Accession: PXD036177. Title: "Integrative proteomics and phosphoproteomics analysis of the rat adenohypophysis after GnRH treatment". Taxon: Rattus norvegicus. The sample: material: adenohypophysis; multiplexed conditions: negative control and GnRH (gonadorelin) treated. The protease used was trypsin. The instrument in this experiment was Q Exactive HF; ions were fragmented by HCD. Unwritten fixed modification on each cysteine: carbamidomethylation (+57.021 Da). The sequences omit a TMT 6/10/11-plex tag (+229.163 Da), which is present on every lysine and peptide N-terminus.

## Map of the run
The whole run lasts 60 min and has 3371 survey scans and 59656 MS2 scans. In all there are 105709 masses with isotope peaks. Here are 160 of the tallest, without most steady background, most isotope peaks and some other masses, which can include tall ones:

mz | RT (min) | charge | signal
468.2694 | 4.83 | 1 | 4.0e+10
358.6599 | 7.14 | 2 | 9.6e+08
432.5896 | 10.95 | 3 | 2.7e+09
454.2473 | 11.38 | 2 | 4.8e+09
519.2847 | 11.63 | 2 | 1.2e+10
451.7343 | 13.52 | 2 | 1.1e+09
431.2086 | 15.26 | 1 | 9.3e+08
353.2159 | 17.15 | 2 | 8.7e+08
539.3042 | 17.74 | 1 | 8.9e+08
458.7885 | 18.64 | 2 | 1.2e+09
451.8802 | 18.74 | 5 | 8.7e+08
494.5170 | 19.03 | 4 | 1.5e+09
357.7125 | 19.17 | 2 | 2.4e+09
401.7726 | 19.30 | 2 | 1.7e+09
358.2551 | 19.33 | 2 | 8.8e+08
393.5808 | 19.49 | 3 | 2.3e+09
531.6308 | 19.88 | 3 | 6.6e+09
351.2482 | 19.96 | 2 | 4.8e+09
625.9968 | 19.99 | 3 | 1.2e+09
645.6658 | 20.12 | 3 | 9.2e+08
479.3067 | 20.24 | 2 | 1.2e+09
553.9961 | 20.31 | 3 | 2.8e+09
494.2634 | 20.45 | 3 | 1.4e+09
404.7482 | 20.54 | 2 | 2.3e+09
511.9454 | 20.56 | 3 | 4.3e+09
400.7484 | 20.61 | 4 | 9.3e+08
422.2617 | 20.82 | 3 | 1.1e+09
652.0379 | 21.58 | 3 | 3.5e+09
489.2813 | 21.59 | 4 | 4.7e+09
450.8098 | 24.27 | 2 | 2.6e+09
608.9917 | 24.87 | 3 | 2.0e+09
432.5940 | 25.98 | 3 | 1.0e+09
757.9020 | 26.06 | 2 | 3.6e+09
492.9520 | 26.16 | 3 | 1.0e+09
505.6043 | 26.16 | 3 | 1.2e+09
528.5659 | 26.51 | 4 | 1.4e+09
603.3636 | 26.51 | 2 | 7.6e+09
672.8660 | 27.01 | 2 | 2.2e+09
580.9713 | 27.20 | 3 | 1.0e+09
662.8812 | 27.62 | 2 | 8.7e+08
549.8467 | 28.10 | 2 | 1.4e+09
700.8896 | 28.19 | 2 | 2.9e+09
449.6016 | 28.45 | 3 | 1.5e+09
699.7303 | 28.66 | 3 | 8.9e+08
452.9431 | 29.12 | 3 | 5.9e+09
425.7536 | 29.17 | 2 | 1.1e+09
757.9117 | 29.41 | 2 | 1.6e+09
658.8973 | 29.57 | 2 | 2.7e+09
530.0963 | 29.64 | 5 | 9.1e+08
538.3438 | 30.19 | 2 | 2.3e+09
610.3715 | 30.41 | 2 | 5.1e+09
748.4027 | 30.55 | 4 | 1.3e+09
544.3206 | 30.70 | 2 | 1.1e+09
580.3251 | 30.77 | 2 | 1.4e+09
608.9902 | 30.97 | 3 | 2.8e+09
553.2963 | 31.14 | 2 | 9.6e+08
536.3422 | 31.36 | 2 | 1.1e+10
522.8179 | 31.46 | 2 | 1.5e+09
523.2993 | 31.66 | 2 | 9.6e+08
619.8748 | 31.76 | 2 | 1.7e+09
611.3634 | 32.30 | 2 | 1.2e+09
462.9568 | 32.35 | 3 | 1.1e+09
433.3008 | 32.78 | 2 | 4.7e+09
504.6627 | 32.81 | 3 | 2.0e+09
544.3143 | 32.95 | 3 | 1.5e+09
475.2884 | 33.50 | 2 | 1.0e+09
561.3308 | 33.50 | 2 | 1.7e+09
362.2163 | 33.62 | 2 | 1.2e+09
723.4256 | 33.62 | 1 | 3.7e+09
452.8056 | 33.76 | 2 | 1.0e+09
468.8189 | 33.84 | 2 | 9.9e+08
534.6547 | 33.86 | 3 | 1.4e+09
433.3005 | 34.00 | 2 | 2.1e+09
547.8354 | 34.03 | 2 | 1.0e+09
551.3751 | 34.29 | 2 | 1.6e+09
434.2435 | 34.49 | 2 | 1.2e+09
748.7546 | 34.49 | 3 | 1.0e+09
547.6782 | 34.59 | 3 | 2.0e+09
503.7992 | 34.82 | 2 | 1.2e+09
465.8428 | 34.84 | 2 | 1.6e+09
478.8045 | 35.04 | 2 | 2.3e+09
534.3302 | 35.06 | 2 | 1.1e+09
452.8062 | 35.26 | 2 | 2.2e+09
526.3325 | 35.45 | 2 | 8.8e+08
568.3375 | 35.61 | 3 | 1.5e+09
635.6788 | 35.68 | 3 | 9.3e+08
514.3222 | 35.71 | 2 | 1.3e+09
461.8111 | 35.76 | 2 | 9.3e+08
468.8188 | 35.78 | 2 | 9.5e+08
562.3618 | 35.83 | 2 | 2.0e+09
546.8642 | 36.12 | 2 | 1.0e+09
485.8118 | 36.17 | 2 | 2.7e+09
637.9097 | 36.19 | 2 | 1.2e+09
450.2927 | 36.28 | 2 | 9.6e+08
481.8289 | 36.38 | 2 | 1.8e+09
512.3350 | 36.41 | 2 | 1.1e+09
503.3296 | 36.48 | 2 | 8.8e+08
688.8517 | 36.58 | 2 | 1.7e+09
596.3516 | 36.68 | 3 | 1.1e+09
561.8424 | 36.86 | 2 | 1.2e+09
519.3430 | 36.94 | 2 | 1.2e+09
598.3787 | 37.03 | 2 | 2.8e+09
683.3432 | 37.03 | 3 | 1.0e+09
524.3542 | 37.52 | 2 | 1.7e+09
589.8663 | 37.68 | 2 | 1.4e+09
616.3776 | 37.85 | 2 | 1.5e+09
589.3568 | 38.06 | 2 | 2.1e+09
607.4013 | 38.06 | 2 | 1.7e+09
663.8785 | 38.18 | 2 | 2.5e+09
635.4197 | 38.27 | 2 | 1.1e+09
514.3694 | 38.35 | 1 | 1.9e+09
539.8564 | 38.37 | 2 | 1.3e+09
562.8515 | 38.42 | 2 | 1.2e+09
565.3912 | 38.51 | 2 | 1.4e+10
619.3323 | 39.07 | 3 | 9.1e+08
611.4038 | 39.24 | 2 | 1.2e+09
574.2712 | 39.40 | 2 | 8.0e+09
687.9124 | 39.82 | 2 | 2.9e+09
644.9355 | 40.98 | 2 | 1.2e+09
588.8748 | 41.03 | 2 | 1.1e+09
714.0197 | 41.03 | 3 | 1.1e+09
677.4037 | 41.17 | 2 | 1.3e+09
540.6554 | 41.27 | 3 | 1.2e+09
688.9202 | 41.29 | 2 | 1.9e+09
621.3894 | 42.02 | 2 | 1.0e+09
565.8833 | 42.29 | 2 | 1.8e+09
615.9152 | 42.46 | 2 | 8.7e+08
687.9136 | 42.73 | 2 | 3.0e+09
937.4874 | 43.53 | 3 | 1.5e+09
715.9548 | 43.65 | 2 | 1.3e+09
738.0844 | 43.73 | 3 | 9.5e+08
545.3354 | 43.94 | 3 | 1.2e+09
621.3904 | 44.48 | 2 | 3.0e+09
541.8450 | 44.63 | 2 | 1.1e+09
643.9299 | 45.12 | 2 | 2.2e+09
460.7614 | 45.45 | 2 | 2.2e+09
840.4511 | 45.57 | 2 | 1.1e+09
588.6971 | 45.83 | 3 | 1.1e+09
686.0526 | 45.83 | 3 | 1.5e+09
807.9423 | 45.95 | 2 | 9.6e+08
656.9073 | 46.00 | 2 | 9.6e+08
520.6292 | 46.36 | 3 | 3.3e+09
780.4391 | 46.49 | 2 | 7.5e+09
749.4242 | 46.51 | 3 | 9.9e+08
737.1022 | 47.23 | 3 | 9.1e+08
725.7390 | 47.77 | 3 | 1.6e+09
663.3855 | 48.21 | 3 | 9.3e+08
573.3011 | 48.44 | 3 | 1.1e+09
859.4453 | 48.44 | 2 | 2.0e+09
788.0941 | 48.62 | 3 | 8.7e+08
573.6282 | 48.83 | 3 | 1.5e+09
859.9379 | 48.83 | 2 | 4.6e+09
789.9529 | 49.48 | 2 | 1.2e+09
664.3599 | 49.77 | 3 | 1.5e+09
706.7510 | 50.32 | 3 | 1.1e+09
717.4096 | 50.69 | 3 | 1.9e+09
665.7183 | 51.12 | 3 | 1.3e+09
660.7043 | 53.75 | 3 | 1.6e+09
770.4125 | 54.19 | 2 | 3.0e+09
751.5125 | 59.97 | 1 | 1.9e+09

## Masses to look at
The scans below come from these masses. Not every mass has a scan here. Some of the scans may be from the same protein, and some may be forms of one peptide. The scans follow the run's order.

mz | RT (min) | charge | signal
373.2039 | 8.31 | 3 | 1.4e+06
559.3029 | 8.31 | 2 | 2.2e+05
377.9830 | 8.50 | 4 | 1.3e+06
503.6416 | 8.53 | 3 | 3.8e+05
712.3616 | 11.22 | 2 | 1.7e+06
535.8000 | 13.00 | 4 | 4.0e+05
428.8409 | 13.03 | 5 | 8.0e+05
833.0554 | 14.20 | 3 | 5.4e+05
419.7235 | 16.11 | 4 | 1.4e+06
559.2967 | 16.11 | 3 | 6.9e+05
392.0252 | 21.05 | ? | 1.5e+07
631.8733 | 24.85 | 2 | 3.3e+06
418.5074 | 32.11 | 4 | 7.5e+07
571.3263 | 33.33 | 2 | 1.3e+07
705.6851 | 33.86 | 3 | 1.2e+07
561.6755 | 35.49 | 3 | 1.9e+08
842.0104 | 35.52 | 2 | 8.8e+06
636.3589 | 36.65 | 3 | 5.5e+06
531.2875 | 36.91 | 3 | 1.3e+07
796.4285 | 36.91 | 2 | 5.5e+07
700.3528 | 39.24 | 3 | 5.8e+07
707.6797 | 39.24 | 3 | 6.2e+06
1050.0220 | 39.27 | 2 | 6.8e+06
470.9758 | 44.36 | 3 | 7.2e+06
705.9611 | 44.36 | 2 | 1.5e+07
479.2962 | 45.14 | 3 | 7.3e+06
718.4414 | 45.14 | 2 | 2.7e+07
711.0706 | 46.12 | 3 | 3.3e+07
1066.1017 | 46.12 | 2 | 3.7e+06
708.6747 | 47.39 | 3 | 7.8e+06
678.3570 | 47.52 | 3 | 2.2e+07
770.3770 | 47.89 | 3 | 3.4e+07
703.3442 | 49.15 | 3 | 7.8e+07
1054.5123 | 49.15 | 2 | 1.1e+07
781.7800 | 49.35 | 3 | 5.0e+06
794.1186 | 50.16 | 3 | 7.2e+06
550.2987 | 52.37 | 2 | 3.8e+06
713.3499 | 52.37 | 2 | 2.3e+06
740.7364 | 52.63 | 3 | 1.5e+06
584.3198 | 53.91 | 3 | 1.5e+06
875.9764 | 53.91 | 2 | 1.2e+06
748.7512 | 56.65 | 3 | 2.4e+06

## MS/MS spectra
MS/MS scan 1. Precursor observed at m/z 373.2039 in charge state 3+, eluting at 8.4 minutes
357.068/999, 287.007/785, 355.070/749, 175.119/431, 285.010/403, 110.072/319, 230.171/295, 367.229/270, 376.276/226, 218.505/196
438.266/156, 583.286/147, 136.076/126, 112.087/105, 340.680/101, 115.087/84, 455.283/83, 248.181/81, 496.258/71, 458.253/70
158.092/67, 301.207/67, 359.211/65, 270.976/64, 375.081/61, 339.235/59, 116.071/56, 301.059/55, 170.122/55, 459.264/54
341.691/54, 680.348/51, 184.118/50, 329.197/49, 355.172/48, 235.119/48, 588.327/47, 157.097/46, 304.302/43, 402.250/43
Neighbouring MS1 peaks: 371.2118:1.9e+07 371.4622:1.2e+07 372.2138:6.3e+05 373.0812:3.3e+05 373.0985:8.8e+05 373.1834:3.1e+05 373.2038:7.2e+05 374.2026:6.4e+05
First choice: HAPSAYSR 99%
Source protein: Engulfment and cell motility protein 3 (Elmo3, Q499U2)
Identified fragments:
imm(H): 110.072
imm(R-NH3): 112.087
imm(Y): 136.076
y1-NH3: 158.092
y1: 175.119
b1++: 184.118
tag ion: 230.171
a1: 339.235
b1: 367.229
b2: 438.266
y4: 496.258
y5: 583.286
y6: 680.348

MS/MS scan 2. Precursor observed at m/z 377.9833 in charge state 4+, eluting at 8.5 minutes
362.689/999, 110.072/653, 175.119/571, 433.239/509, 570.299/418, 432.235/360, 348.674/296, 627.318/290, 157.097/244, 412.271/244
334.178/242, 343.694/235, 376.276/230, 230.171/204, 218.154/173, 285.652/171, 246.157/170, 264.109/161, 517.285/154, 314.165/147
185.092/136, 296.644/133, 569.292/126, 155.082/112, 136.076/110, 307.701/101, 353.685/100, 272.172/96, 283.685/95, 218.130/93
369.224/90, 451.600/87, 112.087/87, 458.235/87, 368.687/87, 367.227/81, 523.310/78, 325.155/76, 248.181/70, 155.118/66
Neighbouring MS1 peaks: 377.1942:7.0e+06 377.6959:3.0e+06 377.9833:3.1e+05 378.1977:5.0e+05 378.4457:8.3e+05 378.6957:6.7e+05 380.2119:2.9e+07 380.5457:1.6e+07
First choice: ANRDPKPPR 60%; alternatively another sequence or form 40%
Source protein: DNA-directed RNA polymerase subunit (Polr3a, A0ABK0KWI8), if the peptide is right
Identified fragments:
imm(R-NH3): 112.087
y1: 175.119
tag ion: 230.171
y2: 272.172
b4++: 343.694
y3: 369.224
y5++: 412.271

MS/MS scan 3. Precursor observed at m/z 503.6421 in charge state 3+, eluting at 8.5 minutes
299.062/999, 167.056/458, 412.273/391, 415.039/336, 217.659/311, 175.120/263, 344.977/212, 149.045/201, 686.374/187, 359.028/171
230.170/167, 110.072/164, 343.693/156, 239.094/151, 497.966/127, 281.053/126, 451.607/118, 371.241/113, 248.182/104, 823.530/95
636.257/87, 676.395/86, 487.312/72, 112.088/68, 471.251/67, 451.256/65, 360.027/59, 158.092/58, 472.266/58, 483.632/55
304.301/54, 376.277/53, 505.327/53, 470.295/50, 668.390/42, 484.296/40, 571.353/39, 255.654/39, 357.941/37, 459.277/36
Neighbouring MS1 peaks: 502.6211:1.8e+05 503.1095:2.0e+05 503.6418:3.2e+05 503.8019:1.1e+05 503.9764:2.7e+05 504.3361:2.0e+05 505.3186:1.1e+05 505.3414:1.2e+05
First choice: ANRDPKPPR 35%; alternatively another sequence or form 65%
Source protein: DNA-directed RNA polymerase subunit (Polr3a, A0ABK0KWI8), if the peptide is right
Identified fragments:
imm(R-NH3): 112.088
y1-NH3: 158.092
y1: 175.120
tag ion: 230.170
b4++: 343.693
y5++: 412.273
p-NH3+++: 497.966
b3: 571.353
b4: 686.374
y5: 823.530

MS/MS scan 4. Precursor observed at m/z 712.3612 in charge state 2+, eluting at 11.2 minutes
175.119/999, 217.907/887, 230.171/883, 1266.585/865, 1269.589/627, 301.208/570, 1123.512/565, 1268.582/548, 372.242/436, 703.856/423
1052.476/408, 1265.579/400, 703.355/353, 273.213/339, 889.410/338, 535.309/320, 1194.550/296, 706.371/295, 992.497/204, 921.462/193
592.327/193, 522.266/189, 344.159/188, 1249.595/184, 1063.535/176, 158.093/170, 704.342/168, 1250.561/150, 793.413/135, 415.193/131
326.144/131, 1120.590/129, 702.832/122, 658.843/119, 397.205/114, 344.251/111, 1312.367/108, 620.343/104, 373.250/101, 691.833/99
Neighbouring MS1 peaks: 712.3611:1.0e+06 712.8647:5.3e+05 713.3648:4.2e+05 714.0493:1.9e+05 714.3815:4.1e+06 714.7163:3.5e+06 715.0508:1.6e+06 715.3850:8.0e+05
First choice: AAYGNSQAAGER 99%
Source protein: Probable JmjC domain-containing histone demethylation protein 2C (Jmjd1c, A0A8I5ZN85)
Identified fragments:
y1-NH3: 158.093
y1: 175.119
tag ion: 230.171
a1: 273.213
b1: 301.208
y3-NH3: 344.159
a2: 344.251
b2: 372.242
y4-NH3: 415.193
b3: 535.309
b4: 592.327
p-H2O++: 703.355
p-NH3++: 703.856
b5: 706.371
b6: 793.413
y9: 889.410
b7: 921.462
b8: 992.497
y10: 1052.476
b9: 1063.535
y11: 1123.512
b11: 1249.595

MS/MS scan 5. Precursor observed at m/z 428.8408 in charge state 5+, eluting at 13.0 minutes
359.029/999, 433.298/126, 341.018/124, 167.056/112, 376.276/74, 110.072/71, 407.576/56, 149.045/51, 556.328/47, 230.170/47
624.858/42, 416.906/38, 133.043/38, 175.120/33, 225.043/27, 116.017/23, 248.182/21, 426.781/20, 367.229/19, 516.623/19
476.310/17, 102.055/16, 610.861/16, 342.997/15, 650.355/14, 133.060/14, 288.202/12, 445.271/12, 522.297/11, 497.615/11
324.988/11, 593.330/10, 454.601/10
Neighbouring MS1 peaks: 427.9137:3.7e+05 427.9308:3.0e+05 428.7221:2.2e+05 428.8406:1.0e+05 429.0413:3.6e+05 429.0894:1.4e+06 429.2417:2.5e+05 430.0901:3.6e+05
First choice: KQHVCHIEGCGK 99%
Source protein: RCG21090 (Sp4, F7FMI9)
Identified fragments:
imm(E): 102.055
imm(H): 110.072
imm(C(cam)): 133.043
tag ion: 230.170
y1: 376.276
b6+++: 416.906
b3++: 426.781
y2: 433.298
b7+++: 454.601
b4++: 476.310
b8+++: 497.615
b9+++: 516.623
b5++: 556.328
y3: 593.330
b6++: 624.858
y4: 650.355

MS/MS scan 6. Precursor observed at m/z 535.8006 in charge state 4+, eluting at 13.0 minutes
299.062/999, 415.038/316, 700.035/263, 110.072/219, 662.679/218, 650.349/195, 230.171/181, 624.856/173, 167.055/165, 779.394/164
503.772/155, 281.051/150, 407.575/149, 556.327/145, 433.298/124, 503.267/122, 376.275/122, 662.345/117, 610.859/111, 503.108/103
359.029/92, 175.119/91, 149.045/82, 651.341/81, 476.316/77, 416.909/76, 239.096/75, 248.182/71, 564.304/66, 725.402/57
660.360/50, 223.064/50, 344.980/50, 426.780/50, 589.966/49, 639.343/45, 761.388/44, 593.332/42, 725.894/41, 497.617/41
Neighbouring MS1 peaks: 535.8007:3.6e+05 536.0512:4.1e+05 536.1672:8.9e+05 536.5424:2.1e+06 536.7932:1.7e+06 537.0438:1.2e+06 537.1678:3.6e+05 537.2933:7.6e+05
Same neutral mass as scan 5, in a different charge state and at about the same time. Recurring here: scan 5's b5++, b6++, b6+++, b8+++, y1, y2, y3 and y4.
First choice: KQHVCHIEGCGK 99%
Source protein: RCG21090 (Sp4, F7FMI9)
Identified fragments:
imm(H): 110.072
tag ion: 230.171
y1: 376.275
b6+++: 416.909
b3++: 426.780
y2: 433.298
b4++: 476.316
b8+++: 497.617
b5++: 556.327
y3: 593.332
b6++: 624.856
y4: 650.349
y5-H2O: 761.388
y5: 779.394

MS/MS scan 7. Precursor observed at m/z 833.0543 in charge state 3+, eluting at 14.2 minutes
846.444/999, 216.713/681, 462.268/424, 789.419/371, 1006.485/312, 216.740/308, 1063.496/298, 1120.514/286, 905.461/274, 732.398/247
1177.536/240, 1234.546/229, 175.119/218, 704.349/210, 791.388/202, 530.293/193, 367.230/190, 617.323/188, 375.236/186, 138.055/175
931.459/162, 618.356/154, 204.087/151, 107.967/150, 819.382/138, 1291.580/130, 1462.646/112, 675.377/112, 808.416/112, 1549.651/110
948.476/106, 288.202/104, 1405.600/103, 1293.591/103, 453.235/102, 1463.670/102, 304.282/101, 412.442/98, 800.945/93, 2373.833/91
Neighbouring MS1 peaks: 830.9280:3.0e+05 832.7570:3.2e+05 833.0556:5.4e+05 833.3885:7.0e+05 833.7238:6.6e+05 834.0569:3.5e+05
First choice: HYSSSRSGGGGGGGGCGGGGGVSSLR selected as M+1 90%
Source protein: Keratin, type I cytoskeletal 10 (KRT10, P13645, Homo sapiens) (or a close relative), a common contaminant
Identified fragments:
y1: 175.119
y2: 288.202
b1: 367.230
y3: 375.236
y4: 462.268
b2: 530.293
b3: 617.323
y6: 618.356
y7: 675.377
b4: 704.349
y8: 732.398
y9: 789.419
b5: 791.388
y10: 846.444
y11: 1006.485
y12: 1063.496
y13: 1120.514
y14: 1177.536
y15: 1234.546
y16: 1291.580
y18: 1405.600
y19: 1462.646
y20: 1549.651

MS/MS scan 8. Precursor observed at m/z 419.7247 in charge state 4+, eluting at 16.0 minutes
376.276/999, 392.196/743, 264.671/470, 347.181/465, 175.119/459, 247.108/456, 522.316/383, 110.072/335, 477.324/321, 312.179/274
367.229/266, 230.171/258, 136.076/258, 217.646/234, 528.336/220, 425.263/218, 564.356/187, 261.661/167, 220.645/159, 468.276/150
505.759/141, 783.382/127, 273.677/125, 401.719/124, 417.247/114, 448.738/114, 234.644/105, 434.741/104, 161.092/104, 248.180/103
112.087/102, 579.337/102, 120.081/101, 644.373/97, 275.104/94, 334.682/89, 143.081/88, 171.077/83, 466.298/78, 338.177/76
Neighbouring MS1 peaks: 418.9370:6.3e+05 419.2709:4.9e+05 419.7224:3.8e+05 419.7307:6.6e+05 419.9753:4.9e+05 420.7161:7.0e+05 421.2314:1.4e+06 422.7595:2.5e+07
First choice: THAEDLNSGPLHR 98%
Source protein: Tyrosine-protein kinase Fer (Fer, P09760)
Identified fragments:
imm(H): 110.072
imm(R-NH3): 112.087
y1: 175.119
tag ion: 230.171
b2++: 234.644
y4++: 261.661
y2: 312.179
b4++: 334.682
b5++: 392.196
y3: 425.263
b6++: 448.738
b2: 468.276
b7++: 505.759
y4: 522.316
y5: 579.337
b5: 783.382

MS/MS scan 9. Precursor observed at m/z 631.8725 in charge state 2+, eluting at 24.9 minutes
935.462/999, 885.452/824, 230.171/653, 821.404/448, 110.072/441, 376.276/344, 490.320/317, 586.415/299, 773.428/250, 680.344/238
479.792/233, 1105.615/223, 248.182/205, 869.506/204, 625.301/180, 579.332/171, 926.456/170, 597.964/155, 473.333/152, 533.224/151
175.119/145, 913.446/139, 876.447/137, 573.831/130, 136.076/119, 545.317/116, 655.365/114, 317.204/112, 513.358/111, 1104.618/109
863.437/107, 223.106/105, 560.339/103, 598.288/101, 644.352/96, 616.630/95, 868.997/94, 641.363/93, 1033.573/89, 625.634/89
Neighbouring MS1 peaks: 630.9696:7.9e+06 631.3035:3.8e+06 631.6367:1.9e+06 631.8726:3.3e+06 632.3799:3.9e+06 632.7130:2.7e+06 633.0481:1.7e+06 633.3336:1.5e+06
First choice: SVEIDNK 85%; alternatively another sequence or form 15%
Source protein: ATP-dependent zinc metalloprotease YME1L1 (Yme1l1, Q925S8)
Identified fragments:
tag ion: 230.171
b1: 317.204
y1: 376.276
y2: 490.320
b3: 545.317
b5: 773.428

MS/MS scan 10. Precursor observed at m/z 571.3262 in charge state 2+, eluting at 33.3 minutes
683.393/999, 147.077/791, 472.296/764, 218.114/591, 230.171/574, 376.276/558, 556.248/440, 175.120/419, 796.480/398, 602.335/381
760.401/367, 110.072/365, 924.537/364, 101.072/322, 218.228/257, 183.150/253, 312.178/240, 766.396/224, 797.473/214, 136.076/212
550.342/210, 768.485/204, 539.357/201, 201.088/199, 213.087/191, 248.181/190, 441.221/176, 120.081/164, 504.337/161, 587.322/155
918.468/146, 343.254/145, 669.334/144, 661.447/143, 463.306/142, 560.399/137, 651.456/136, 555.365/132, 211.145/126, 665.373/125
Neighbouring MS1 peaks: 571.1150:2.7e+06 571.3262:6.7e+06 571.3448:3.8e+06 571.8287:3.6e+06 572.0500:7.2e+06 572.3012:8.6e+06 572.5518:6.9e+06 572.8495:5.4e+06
First choice: LEPNLQAQ 99%
Source protein: AP-2 complex subunit alpha-2 (Ap2a2, P18484)
Identified fragments:
imm(Q): 101.072
y1: 147.077
y2-NH3: 201.088
y2: 218.114
tag ion: 230.171
b1: 343.254
b2: 472.296
b4: 683.393
a5: 768.485
b5: 796.480
b6: 924.537

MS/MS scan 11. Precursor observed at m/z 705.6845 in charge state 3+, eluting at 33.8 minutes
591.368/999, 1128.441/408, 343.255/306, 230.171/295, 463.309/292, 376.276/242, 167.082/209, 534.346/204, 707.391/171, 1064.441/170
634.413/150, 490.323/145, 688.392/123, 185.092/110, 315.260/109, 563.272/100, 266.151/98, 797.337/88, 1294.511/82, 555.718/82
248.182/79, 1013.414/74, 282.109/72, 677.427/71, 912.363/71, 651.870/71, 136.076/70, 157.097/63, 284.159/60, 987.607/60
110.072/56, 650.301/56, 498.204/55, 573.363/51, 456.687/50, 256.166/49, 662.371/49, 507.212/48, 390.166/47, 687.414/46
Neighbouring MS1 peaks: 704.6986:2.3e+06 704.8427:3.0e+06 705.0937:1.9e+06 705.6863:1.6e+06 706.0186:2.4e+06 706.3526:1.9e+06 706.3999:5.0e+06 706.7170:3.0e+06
First choice: MSDSM[Oxidation]DTDPSVLGASK 98%
Source protein: Ras-related protein Rab-3B (Rab3b, Q63941)
Identified fragments:
int(PS-CO): 157.097
int(PS-H2O): 167.082
int(PS): 185.092
tag ion: 230.171
int(PSV-H2O): 266.151
int(PSV): 284.159
y1: 376.276
y2: 463.309
y3: 534.346
b3: 563.272
y4-H2O: 573.363
y4: 591.368
b4: 650.301
b5: 797.337
b6: 912.363
y8: 987.607
b7: 1013.414
b8-CH4SO: 1064.441
b8: 1128.441
b10-H2O: 1294.511

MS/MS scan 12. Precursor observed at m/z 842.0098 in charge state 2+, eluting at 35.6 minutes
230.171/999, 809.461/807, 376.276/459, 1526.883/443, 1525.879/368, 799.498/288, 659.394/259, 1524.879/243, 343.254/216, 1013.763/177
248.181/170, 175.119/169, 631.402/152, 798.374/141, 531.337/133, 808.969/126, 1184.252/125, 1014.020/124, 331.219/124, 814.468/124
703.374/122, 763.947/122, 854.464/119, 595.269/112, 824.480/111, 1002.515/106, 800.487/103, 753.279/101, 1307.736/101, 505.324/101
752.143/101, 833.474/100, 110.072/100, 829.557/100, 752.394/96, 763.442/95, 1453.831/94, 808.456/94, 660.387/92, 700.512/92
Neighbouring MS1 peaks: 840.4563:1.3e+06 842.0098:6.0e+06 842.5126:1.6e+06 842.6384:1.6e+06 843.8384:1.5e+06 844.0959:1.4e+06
First choice: IKEWYEK 99%
Source protein: Keratin, type I cytoskeletal 10 (KRT10, P13645, Homo sapiens) (or a close relative), a common contaminant
Identified fragments:
tag ion: 230.171
b1: 343.254
y1: 376.276
y2: 505.324
b2: 700.512
b3: 829.557
y4: 854.464
b6: 1307.736

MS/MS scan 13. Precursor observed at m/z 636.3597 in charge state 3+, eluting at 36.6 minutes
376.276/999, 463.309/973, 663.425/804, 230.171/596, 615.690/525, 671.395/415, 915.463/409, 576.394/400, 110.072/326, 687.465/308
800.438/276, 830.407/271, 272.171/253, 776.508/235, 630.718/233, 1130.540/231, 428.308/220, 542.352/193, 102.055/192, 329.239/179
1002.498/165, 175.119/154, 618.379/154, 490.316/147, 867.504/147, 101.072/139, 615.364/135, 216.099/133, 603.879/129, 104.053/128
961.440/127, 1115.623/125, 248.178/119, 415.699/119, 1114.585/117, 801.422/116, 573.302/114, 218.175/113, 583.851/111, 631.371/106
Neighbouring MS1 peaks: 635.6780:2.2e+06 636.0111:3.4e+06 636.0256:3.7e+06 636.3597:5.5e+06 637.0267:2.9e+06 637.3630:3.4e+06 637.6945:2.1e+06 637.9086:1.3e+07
First choice: VVNEEDSQLSLSK selected as M+1 99%
Source protein: Deoxynucleotidyltransferase, terminal, interacting protein 2 (Dnttip2, D3ZHM7)
Identified fragments:
imm(Q): 101.072
imm(E): 102.055
int(SQ): 216.099
tag ion: 230.171
b1: 329.239
y1: 376.276
b2: 428.308
y2: 463.309
b3: 542.352
y3: 576.394
y4: 663.425
b4: 671.395
y5: 776.508
b5: 800.438
b6: 915.463
b7: 1002.498

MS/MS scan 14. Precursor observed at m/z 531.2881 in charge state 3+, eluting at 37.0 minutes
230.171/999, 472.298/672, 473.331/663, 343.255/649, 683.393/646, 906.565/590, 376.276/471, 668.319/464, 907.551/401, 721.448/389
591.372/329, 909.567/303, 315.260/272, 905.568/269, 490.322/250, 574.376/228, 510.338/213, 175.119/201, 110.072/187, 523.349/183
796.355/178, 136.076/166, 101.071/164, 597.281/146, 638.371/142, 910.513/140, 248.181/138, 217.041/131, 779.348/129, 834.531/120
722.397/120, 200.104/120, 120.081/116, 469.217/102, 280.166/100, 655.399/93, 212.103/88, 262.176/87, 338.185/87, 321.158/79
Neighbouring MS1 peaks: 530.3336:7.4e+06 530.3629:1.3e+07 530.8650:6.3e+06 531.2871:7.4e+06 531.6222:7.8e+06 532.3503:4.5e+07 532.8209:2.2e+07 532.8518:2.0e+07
Compared with scan 10, the neutral mass is about 450.20 Da heavier. Shared peaks include that scan's b1, b2 and b4. Shifted by that mass: scan 10's y1 to 597.281 (y4 here), y2 to 668.319 (y5 here).
First choice: LEPNLQAQMYR 99%
Source protein: AP-2 complex subunit alpha-2 (Ap2a2, P18484)
Identified fragments:
imm(Q): 101.071
imm(Y): 136.076
y1: 175.119
tag ion: 230.171
a1: 315.260
y2-NH3: 321.158
y2: 338.185
b1: 343.255
b2: 472.298
y4: 597.281
a4: 655.399
y5: 668.319
b4: 683.393
y6-NH3: 779.348

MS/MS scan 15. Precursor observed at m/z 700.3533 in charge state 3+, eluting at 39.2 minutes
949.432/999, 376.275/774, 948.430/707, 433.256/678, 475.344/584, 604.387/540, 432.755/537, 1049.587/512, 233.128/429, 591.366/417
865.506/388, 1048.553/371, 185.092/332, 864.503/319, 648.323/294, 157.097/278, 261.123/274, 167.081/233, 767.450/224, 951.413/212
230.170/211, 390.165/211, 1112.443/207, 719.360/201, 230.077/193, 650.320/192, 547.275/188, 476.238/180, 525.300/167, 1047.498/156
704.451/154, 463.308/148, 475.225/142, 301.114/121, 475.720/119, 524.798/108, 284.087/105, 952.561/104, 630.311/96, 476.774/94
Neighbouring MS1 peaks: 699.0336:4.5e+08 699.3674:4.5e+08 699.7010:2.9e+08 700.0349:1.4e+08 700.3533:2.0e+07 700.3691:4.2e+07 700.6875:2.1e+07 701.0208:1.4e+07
Relative to scan 11, this peptide measures about 15.99 Da lighter. Shared peaks include scan 11's y1, y2 and y4. Shifted by that mass: that scan's b8 to 1112.443.
First choice: MSDSMDTDPSVLGASK 90%
Source protein: Ras-related protein Rab-3B (Rab3b, Q63941)
Identified fragments:
tag ion: 230.170
y1: 376.275
y2: 463.308
y4: 591.366
y5: 704.451
b8: 1112.443
Apparently also in the isolation window: MDATANDVPSPYEVK, 3+, precursor 699.03. Ions: y2 475.344, b2 476.238, b3 547.275, y3 604.387, b4 648.323, b5 719.360, y4 767.450, y5 864.503, b7 948.430, b8 1047.498

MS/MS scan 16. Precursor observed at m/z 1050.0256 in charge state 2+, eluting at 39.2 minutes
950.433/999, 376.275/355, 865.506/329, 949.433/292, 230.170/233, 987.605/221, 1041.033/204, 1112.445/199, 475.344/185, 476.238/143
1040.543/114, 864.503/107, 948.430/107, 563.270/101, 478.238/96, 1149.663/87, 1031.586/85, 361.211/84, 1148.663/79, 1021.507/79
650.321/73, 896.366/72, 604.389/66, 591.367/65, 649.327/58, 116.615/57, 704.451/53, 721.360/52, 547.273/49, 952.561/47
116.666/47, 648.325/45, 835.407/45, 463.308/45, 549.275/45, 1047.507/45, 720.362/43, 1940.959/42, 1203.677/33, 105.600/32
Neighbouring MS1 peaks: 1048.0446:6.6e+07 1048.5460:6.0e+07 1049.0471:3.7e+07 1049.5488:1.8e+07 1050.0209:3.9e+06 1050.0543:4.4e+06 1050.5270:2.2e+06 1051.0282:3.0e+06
The same neutral mass as scan 15, in a different charge state and at about the same time. Recurring here: scan 15's b8, y1, y2, y4 and y5.
First choice: MSDSMDTDPSVLGASK 98%
Source protein: Ras-related protein Rab-3B (Rab3b, Q63941)
Identified fragments:
tag ion: 230.170
b1: 361.211
y1: 376.275
y2: 463.308
b3: 563.270
y4: 591.367
y5: 704.451
b6: 896.366
y8: 987.605
b8: 1112.445
y10: 1203.677

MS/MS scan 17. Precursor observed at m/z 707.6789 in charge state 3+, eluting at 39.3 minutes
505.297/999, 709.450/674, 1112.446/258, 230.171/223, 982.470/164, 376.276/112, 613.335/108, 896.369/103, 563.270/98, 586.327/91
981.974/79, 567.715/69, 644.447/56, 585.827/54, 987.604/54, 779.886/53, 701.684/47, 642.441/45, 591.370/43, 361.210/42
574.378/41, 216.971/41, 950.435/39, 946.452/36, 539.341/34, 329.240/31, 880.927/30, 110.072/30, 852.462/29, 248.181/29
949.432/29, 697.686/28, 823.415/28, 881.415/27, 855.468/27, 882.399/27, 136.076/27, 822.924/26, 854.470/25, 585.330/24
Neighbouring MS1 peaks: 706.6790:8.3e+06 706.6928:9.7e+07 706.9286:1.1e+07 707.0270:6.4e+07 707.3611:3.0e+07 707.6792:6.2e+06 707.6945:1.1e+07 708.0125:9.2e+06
First choice: MSDSMDTDPSVLGASK + a sodium ion in place of a proton (+21.982 Da) (site open) 40%; alternatively another sequence or form 60%
Source protein: Ras-related protein Rab-3B (Rab3b, Q63941), if the peptide is right
Identified fragments:
tag ion: 230.171
b1: 361.210
y1: 376.276
b3: 563.270
y4: 591.370
y10++: 613.335
y13++: 779.886
b6: 896.369
y8: 987.604

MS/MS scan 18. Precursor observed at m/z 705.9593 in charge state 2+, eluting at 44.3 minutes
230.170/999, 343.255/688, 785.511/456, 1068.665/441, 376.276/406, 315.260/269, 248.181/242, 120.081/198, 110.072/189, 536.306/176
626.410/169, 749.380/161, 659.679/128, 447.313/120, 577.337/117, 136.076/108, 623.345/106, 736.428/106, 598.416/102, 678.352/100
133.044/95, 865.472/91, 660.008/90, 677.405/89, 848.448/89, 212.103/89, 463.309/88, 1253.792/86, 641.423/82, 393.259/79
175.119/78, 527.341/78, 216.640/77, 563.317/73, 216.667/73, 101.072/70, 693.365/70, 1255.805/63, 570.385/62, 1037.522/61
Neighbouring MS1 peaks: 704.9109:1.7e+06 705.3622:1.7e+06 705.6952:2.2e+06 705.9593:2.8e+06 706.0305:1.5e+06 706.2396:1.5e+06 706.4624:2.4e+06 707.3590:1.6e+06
First choice: LPSVPQIAK 98%
Source protein: RAP1 GTPase activating protein 2 (Rap1gap2, A0A8I6AMZ1)
Identified fragments:
imm(Q): 101.072
tag ion: 230.170
a1: 315.260
b1: 343.255
y1: 376.276
y5++: 393.259
y2: 447.313
b3: 527.341
a4: 598.416
b4: 626.410
y5: 785.511
y8: 1068.665
Apparently also in the isolation window: VYMLEGDTQVADVTTSR, 3+, precursor 705.36. Ions: y1 175.119, y5 563.317, b3 623.345, b4 736.428, y7 749.380, y8 848.448, b5 865.472, b7 1037.522

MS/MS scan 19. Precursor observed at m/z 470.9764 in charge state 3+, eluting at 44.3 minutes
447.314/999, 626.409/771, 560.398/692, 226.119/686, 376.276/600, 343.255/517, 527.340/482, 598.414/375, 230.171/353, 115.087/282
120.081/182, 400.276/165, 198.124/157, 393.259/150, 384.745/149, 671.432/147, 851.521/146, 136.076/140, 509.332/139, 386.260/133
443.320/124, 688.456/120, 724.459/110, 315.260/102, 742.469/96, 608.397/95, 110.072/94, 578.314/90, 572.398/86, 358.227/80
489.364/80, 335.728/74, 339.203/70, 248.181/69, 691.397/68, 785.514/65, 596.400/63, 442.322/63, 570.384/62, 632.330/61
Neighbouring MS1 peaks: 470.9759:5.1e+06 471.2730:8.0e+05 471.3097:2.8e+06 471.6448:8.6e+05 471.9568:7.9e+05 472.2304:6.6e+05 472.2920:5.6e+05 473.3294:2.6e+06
Same neutral mass as scan 18, in a different charge state and at about the same time. The peaks in common include that scan's b1, b3, b4, y1, y2, y5 and y5++.
First choice: LPSVPQIAK 99%
Source protein: RAP1 GTPase activating protein 2 (Rap1gap2, A0A8I6AMZ1)
Identified fragments:
int(PQ-CO): 198.124
int(PQ): 226.119
tag ion: 230.171
a1: 315.260
int(PQI): 339.203
b1: 343.255
y1: 376.276
y5-NH3++: 384.745
y5++: 393.259
y2: 447.314
b3-H2O: 509.332
b3: 527.340
y3: 560.398
a4: 598.414
b4-H2O: 608.397
b4: 626.409
y4-NH3: 671.432
y4: 688.456
y5: 785.514
b6: 851.521

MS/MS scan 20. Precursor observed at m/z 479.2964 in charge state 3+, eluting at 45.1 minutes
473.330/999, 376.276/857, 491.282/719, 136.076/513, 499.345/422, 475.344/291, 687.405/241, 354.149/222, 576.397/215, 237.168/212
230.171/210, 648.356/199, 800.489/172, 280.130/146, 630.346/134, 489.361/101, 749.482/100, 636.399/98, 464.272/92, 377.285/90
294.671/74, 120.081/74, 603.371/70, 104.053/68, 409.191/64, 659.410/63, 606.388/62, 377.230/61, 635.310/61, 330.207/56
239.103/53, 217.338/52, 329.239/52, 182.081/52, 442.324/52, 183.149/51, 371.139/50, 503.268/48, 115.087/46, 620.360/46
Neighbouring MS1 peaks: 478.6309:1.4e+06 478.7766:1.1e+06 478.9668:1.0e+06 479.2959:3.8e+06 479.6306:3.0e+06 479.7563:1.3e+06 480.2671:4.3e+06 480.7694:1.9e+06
First choice: FNPVLYPK 99%
Source protein: RAP1 GTPase activating protein 2 (Rap1gap2, A0A8I6AMZ1)
Identified fragments:
imm(F): 120.081
imm(Y): 136.076
tag ion: 230.171
y2++: 237.168
y1: 376.276
y2: 473.330
b2: 491.282
y3: 636.399
a4: 659.410
b4: 687.405
y4: 749.482
b5: 800.489

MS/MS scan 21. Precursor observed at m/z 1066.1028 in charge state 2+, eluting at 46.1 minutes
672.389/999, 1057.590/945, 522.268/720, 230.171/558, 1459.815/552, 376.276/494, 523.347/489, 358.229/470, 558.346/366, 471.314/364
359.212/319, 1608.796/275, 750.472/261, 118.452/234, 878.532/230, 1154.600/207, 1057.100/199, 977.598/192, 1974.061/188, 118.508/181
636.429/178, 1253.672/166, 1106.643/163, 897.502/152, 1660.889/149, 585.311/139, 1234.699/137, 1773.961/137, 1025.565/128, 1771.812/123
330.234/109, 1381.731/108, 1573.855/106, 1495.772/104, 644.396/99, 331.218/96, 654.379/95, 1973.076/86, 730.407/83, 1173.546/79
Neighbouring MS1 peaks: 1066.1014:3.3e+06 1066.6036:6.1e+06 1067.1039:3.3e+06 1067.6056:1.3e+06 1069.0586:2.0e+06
First choice: QLSNPQQEVQNIFK 99%
Source protein: AP-2 complex subunit alpha-2 (Ap2a2, P18484)
Identified fragments:
tag ion: 230.171
a1: 330.234
b1: 358.229
y1: 376.276
b2: 471.314
y2: 523.347
b3: 558.346
y3: 636.429
a4: 644.396
b4-H2O: 654.379
b4: 672.389
y10++: 730.407
y4: 750.472
y5: 878.532
b6: 897.502
y6: 977.598
b7: 1025.565
p-H2O++: 1057.100
p-NH3++: 1057.590
y7: 1106.643
b8: 1154.600
y8: 1234.699
b9: 1253.672
b10: 1381.731
y10: 1459.815
b11: 1495.772
y11: 1573.855
y12: 1660.889
y13: 1773.961

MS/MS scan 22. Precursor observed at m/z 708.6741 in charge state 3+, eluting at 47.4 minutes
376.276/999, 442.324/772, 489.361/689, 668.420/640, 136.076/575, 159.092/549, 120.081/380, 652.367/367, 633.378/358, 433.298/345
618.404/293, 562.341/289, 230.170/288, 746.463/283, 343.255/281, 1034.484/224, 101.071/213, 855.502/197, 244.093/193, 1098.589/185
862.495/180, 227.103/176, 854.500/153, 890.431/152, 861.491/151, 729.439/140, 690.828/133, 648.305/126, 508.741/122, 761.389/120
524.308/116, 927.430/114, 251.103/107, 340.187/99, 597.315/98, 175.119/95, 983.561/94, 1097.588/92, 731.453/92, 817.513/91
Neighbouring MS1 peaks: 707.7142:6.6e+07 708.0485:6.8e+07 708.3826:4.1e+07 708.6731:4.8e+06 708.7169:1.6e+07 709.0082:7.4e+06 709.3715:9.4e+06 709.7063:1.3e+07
First choice: FFQPTEM[Oxidation]ASQDFFQR 90%
Source protein: AP-2 complex subunit alpha-2 (Ap2a2, P18484)
Identified fragments:
imm(Q): 101.071
imm(F): 120.081
y1: 175.119
tag ion: 230.170
b2: 524.308
y4: 597.315
b3: 652.367
y7: 927.430
Apparently also in the isolation window: IVPEWQDYDQEIK, 3+, precursor 707.72. Ions: y1 376.276, b2 442.324, y2 489.361, y3 618.404, b4 668.420, y4 746.463, b5 854.500, y5 861.491, b7 1097.588

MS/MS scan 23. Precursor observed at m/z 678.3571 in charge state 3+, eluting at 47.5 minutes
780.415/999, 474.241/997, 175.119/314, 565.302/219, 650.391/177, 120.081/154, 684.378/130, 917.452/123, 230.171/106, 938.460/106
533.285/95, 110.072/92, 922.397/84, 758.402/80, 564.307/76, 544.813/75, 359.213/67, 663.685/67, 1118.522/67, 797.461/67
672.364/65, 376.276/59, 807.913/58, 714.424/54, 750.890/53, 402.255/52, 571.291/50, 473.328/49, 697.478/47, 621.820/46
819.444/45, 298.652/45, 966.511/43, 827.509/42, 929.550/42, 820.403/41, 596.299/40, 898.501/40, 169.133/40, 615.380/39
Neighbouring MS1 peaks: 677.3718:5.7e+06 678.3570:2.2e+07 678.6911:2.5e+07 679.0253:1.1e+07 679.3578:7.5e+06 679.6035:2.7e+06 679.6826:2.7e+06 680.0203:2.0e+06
First choice: not identified

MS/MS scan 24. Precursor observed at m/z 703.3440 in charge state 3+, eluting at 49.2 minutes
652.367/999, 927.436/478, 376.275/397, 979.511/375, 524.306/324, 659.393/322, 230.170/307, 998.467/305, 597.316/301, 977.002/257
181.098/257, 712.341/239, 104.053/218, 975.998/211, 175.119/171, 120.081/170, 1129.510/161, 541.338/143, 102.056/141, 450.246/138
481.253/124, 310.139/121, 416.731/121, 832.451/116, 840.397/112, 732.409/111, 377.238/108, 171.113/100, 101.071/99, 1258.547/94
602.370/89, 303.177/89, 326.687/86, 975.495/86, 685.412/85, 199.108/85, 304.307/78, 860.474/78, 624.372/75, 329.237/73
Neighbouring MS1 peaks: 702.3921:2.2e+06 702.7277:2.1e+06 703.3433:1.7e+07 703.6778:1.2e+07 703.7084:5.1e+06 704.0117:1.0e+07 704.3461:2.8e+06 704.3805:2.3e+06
Relative to scan 22, the neutral mass is about 15.99 Da lighter. The peaks in common include scan 22's b2, b3, y1, y4 and y7.
First choice: FFQPTEMASQDFFQR 99%
Source protein: AP-2 complex subunit alpha-2 (Ap2a2, P18484)
Identified fragments:
imm(Q): 101.071
imm(E): 102.056
imm(M): 104.053
imm(F): 120.081
int(PT-CO): 171.113
y1: 175.119
int(PT-H2O): 181.098
int(PT): 199.108
tag ion: 230.170
y2: 303.177
b1: 377.238
y3: 450.246
b2: 524.306
y4: 597.316
a3: 624.372
b3: 652.367
y5: 712.341
b5-H2O: 832.451
y6: 840.397
y7: 927.436
b6: 979.511
y8: 998.467
y9: 1129.510
y10: 1258.547

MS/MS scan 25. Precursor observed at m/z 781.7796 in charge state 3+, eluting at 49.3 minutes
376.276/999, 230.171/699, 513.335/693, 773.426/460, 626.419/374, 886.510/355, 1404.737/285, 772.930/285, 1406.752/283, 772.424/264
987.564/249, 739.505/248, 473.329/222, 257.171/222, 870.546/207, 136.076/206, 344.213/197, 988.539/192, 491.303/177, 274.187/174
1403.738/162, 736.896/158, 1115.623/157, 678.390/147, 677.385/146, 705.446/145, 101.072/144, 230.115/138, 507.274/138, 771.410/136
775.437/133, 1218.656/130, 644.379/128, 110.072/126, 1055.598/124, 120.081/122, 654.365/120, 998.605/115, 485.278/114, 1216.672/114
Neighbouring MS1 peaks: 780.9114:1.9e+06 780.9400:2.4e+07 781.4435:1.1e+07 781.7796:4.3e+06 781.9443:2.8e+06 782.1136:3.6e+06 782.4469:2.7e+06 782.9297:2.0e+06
First choice: TLAEELTQTQQMLLHK selected as M+1 99%
Source protein: Tyrosine-protein kinase Fer (Fer, P09760)
Identified fragments:
imm(Q): 101.072
imm(H): 110.072
int(TQ): 230.115
tag ion: 230.171
y2++: 257.171
y1: 376.276
y2: 513.335
y3: 626.419
b4: 644.379
y9++: 678.390
y4: 739.505
b5: 773.426
p-H2O+++: 775.437
y5: 870.546
b6: 886.510
b7: 987.564
y6: 998.605
b8: 1115.623
b9: 1216.672

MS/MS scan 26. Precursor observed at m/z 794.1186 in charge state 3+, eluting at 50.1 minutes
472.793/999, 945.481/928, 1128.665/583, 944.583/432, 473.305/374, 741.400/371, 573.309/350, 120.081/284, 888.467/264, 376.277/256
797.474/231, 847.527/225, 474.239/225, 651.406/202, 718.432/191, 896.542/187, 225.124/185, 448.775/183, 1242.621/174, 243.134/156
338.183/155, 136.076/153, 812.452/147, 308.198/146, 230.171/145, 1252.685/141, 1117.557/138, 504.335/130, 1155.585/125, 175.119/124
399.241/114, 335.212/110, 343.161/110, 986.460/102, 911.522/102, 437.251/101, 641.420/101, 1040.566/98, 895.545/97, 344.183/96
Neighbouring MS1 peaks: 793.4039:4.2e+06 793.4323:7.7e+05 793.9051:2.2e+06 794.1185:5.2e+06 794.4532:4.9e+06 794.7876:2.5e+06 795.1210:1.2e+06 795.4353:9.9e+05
First choice: EDVPAFGPPLPSPPVFQK 99%
Source protein: RAP1 GTPase activating protein 2 (Rap1gap2, A0A8I6AMZ1)
Identified fragments:
imm(F): 120.081
tag ion: 230.171
int(PPL): 308.198
y1: 376.277
y6++: 472.793
b2: 474.239
y2: 504.335
b3: 573.309
y3: 651.406
y11++: 718.432
b5: 741.400
y5: 847.527
b6: 888.467
y6: 944.583
b7: 945.481
y8: 1128.665
b10: 1252.685

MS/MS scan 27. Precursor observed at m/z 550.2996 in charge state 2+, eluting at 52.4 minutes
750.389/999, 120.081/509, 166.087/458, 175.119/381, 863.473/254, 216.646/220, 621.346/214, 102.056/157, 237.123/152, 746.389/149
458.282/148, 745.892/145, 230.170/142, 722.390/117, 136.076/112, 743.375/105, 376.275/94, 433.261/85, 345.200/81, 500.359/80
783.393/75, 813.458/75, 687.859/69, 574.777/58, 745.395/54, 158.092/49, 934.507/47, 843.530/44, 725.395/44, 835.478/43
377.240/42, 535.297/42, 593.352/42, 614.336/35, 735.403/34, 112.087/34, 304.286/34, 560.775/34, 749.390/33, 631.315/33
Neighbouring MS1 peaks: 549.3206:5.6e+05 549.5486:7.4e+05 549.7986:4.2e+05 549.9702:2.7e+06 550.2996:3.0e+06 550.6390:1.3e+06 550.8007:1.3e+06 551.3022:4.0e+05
First choice: DLYELAF 99%
Source protein: Engulfment and cell motility protein 3 (Elmo3, Q499U2)
Identified fragments:
imm(E): 102.056
imm(F): 120.081
imm(Y): 136.076
y1: 166.087
tag ion: 230.170
y2: 237.123
b1: 345.200
b2: 458.282
a3: 593.352
b3: 621.346
a4: 722.390
b4: 750.389
a5: 835.478
b5: 863.473
b6: 934.507

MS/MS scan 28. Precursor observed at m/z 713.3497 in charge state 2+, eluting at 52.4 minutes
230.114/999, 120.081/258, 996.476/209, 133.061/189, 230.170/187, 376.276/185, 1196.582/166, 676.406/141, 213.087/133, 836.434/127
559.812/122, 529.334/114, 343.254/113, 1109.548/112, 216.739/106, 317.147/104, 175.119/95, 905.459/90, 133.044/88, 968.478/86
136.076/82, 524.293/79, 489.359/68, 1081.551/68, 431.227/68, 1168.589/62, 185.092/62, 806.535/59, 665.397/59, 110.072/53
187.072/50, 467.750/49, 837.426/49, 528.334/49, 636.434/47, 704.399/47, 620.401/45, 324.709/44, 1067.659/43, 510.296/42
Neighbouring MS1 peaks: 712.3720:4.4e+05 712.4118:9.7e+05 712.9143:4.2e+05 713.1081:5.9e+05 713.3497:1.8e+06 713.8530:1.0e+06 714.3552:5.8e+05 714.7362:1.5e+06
First choice: LWFCCLSPN 99%
Source protein: Engulfment and cell motility protein 3 (Elmo3, Q499U2)
Identified fragments:
imm(F): 120.081
imm(C(cam)): 133.044
y1: 133.061
int(SP): 185.092
y2-NH3: 213.087
y2: 230.114
tag ion: 230.170
y3: 317.147
b1: 343.254
b2: 529.334
b3: 676.406
b4: 836.434
a6: 1081.551
b6: 1109.548
a7: 1168.589
b7: 1196.582

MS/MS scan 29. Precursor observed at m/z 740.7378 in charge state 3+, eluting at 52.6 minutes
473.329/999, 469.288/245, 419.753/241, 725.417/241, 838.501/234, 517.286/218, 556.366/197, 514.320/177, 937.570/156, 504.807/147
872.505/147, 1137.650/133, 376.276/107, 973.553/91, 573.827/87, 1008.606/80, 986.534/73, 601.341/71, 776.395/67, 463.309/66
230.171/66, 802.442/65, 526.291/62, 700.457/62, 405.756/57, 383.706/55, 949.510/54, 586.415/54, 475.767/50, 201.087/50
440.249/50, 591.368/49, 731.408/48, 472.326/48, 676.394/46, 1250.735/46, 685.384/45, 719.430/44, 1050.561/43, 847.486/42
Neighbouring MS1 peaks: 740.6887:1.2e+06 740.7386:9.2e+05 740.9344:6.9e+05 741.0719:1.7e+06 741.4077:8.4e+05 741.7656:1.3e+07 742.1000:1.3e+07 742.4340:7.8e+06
First choice: NLVPLASDMTFAQEVISR 90%
Source protein: Engulfment and cell motility protein 3 (Elmo3, Q499U2)
Identified fragments:
tag ion: 230.171
b3: 556.366
y6: 731.408
y7: 802.442
y8: 949.510
y9: 1050.561

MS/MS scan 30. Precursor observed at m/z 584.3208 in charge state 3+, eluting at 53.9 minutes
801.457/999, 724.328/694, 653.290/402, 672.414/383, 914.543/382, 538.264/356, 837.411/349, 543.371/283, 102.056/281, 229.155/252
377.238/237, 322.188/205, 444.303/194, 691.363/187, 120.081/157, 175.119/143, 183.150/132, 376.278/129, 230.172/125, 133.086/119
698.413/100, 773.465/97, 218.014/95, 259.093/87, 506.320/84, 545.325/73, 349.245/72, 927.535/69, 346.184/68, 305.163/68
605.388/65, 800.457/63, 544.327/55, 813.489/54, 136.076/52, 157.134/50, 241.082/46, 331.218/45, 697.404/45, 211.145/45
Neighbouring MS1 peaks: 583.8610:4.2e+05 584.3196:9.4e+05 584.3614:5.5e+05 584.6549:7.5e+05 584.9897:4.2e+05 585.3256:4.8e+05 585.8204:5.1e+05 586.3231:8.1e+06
First choice: TIVEELLADSEFR 99%
Source protein: Deoxynucleotidyltransferase, terminal, interacting protein 2 (Dnttip2, D3ZHM7)
Identified fragments:
imm(E): 102.056
imm(F): 120.081
y1: 175.119
tag ion: 230.172
int(EE-H2O): 241.082
int(EE): 259.093
y2-NH3: 305.163
y2: 322.188
b1: 331.218
b2: 444.303
y4: 538.264
b3: 543.371
y5: 653.290
b4: 672.414
y6: 724.328
a5: 773.465
b5: 801.457
y7: 837.411
b6: 914.543

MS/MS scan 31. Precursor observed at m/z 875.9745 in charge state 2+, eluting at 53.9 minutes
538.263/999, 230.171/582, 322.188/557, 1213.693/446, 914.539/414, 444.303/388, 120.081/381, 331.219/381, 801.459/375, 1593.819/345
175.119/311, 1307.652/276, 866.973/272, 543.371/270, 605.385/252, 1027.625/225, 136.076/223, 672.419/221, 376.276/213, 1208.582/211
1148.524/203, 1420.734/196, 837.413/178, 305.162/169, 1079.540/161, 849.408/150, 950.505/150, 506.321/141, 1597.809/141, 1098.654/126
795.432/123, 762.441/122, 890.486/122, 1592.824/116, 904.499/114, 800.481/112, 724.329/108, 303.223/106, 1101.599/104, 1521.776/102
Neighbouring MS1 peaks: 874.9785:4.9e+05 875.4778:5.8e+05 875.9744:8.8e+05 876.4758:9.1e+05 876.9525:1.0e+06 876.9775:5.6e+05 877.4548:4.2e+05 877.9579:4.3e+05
The same neutral mass as scan 30, at another charge and at about the same time. The peaks in common include scan 30's b4, b5, b6, y1, y2, y4, y6 and y7.
First choice: TIVEELLADSEFR 99%
Source protein: Deoxynucleotidyltransferase, terminal, interacting protein 2 (Dnttip2, D3ZHM7)
Identified fragments:
imm(F): 120.081
y1: 175.119
tag ion: 230.171
a1: 303.223
y2-NH3: 305.162
y2: 322.188
b1: 331.219
b2: 444.303
y4: 538.263
b3: 543.371
b4: 672.419
y6: 724.329
b5: 801.459
y7: 837.413
p-H2O++: 866.973
b6: 914.539
y8: 950.505
b7: 1027.625
y9: 1079.540
b8: 1098.654
y10: 1208.582
b9: 1213.693
y11: 1307.652
y12: 1420.734

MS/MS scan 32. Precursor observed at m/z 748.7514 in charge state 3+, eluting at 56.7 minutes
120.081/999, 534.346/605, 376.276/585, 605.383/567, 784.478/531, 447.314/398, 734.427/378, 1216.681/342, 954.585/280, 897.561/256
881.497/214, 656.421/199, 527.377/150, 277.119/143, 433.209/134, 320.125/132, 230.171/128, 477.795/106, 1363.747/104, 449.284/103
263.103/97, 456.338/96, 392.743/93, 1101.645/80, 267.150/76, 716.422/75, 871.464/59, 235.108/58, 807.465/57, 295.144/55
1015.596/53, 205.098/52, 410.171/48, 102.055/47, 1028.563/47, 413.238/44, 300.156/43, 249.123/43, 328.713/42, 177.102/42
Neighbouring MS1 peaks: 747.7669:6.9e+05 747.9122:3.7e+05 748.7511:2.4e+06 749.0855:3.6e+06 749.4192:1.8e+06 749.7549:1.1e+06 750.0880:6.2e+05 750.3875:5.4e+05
First choice: LLAEQLGFDFFEASAK 99%
Source protein: Ras-related protein Rab-3B (Rab3b, Q63941)
Identified fragments:
imm(E): 102.055
imm(F): 120.081
int(GF-CO): 177.102
int(GF): 205.098
tag ion: 230.171
int(FD-CO): 235.108
int(FE-CO): 249.123
int(FD): 263.103
int(FF-CO): 267.150
int(FE): 277.119
int(FF): 295.144
int(GFD): 320.125
y1: 376.276
int(FDF): 410.171
int(LGFD): 433.209
y2: 447.314
b2: 456.338
b3: 527.377
y3: 534.346
y4: 605.383
b4: 656.421
y5-H2O: 716.422
y5: 734.427
b5: 784.478
y6: 881.497
b6: 897.561
b7: 954.585
y7: 1028.563
b8: 1101.645
b9: 1216.681
b10: 1363.747

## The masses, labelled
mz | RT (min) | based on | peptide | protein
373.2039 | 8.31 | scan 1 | HAPSAYSR | Elmo3
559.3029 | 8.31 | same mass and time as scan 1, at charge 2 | HAPSAYSR | Elmo3
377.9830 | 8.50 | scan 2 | ANRDPKPPR (uncertain) | Polr3a, if the peptide is right
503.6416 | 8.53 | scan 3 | ANRDPKPPR (only a guess) | Polr3a, if the peptide is right
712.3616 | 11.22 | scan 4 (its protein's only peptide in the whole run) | AAYGNSQAAGER | Jmjd1c (rests on one peptide)
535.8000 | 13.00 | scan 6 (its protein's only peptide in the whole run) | KQHVCHIEGCGK | Sp4 (rests on one peptide)
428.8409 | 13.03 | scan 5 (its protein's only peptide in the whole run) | KQHVCHIEGCGK | Sp4 (rests on one peptide)
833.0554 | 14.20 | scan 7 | HYSSSRSGGGGGGGGCGGGGGVSSLR selected as M+1 | KRT10 of Homo sapiens (or a close relative), a contaminant
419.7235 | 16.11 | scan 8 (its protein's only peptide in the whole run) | THAEDLNSGPLHR | Fer (rests on one peptide)
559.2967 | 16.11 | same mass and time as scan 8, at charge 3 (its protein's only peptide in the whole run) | THAEDLNSGPLHR | Fer (rests on one peptide)
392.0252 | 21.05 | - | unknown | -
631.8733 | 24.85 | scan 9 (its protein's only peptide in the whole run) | SVEIDNK | Yme1l1 (rests on one peptide)
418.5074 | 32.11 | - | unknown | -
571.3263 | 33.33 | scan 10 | LEPNLQAQ | Ap2a2
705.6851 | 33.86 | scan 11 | MSDSM[Oxidation]DTDPSVLGASK | Rab3b
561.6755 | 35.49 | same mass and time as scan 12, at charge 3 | IKEWYEK | KRT10 of Homo sapiens (or a close relative), a contaminant
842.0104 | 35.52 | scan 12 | IKEWYEK | KRT10 of Homo sapiens (or a close relative), a contaminant
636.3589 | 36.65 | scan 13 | VVNEEDSQLSLSK selected as M+1 | Dnttip2
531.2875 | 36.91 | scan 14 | LEPNLQAQMYR | Ap2a2
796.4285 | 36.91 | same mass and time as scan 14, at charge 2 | LEPNLQAQMYR | Ap2a2
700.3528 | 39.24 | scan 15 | MSDSMDTDPSVLGASK | Rab3b
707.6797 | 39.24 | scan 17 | MSDSMDTDPSVLGASK with a sodium ion in place of a proton (+21.982 Da); the site is not settled (only a guess) | Rab3b, if the peptide is right
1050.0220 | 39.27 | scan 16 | MSDSMDTDPSVLGASK | Rab3b
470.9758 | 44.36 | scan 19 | LPSVPQIAK | Rap1gap2
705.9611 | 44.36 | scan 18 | LPSVPQIAK | Rap1gap2
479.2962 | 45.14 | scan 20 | FNPVLYPK | Rap1gap2
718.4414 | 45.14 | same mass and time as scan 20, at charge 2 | FNPVLYPK | Rap1gap2
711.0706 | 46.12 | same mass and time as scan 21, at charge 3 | QLSNPQQEVQNIFK | Ap2a2
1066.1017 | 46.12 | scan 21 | QLSNPQQEVQNIFK | Ap2a2
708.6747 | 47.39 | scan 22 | FFQPTEM[Oxidation]ASQDFFQR | Ap2a2
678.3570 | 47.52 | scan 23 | unknown | -
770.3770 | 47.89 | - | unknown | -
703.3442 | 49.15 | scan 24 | FFQPTEMASQDFFQR | Ap2a2
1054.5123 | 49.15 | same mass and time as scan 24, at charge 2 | FFQPTEMASQDFFQR | Ap2a2
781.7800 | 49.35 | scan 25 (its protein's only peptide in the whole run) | TLAEELTQTQQMLLHK selected as M+1 | Fer (rests on one peptide)
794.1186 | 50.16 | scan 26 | EDVPAFGPPLPSPPVFQK | Rap1gap2
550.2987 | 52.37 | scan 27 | DLYELAF | Elmo3
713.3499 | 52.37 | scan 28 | LWFCCLSPN | Elmo3
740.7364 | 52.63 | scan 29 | NLVPLASDMTFAQEVISR | Elmo3
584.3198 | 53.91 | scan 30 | TIVEELLADSEFR | Dnttip2
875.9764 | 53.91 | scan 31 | TIVEELLADSEFR | Dnttip2
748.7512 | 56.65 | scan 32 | LLAEQLGFDFFEASAK | Rab3b

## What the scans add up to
- Scans 1, 27, 28 and 29: 4 peptides of Engulfment and cell motility protein 3 (Elmo3, Q499U2). These scans cover residues 106-123, 377-384, 561-569 and 622-628 of its 720 residues.
- Scans 7 and 12: 2 peptides of Keratin, type I cytoskeletal 10 (KRT10, P13645, Homo sapiens), a common contaminant. These scans cover residues 10-35 and 178-184 of its 584 residues.
- Scans 8 and 25: 2 peptides of Tyrosine-protein kinase Fer (Fer, P09760). These scans cover residues 87-99 and 311-326 of its 823 residues.
- Scans 10, 14, 21, 22 and 24: 4 peptides of AP-2 complex subunit alpha-2 (Ap2a2, P18484). These scans cover residues 825-839, 842-855 and 906-916 of its 938 residues.
- Scans 11, 15, 16 and 32: 2 peptides of Ras-related protein Rab-3B (Rab3b, Q63941). These scans cover residues 152-167 and 187-202 of its 219 residues. Scan 17 may belong here too.
- Scans 13, 30 and 31: 2 peptides of Deoxynucleotidyltransferase, terminal, interacting protein 2 (Dnttip2, D3ZHM7). These scans cover residues 319-331 and 718-730 of its 761 residues.
- Scans 18, 19, 20 and 26: 3 peptides of RAP1 GTPase activating protein 2 (Rap1gap2, A0A8I6AMZ1). These scans cover residues 294-302, 313-320 and 484-501 of its 808 residues.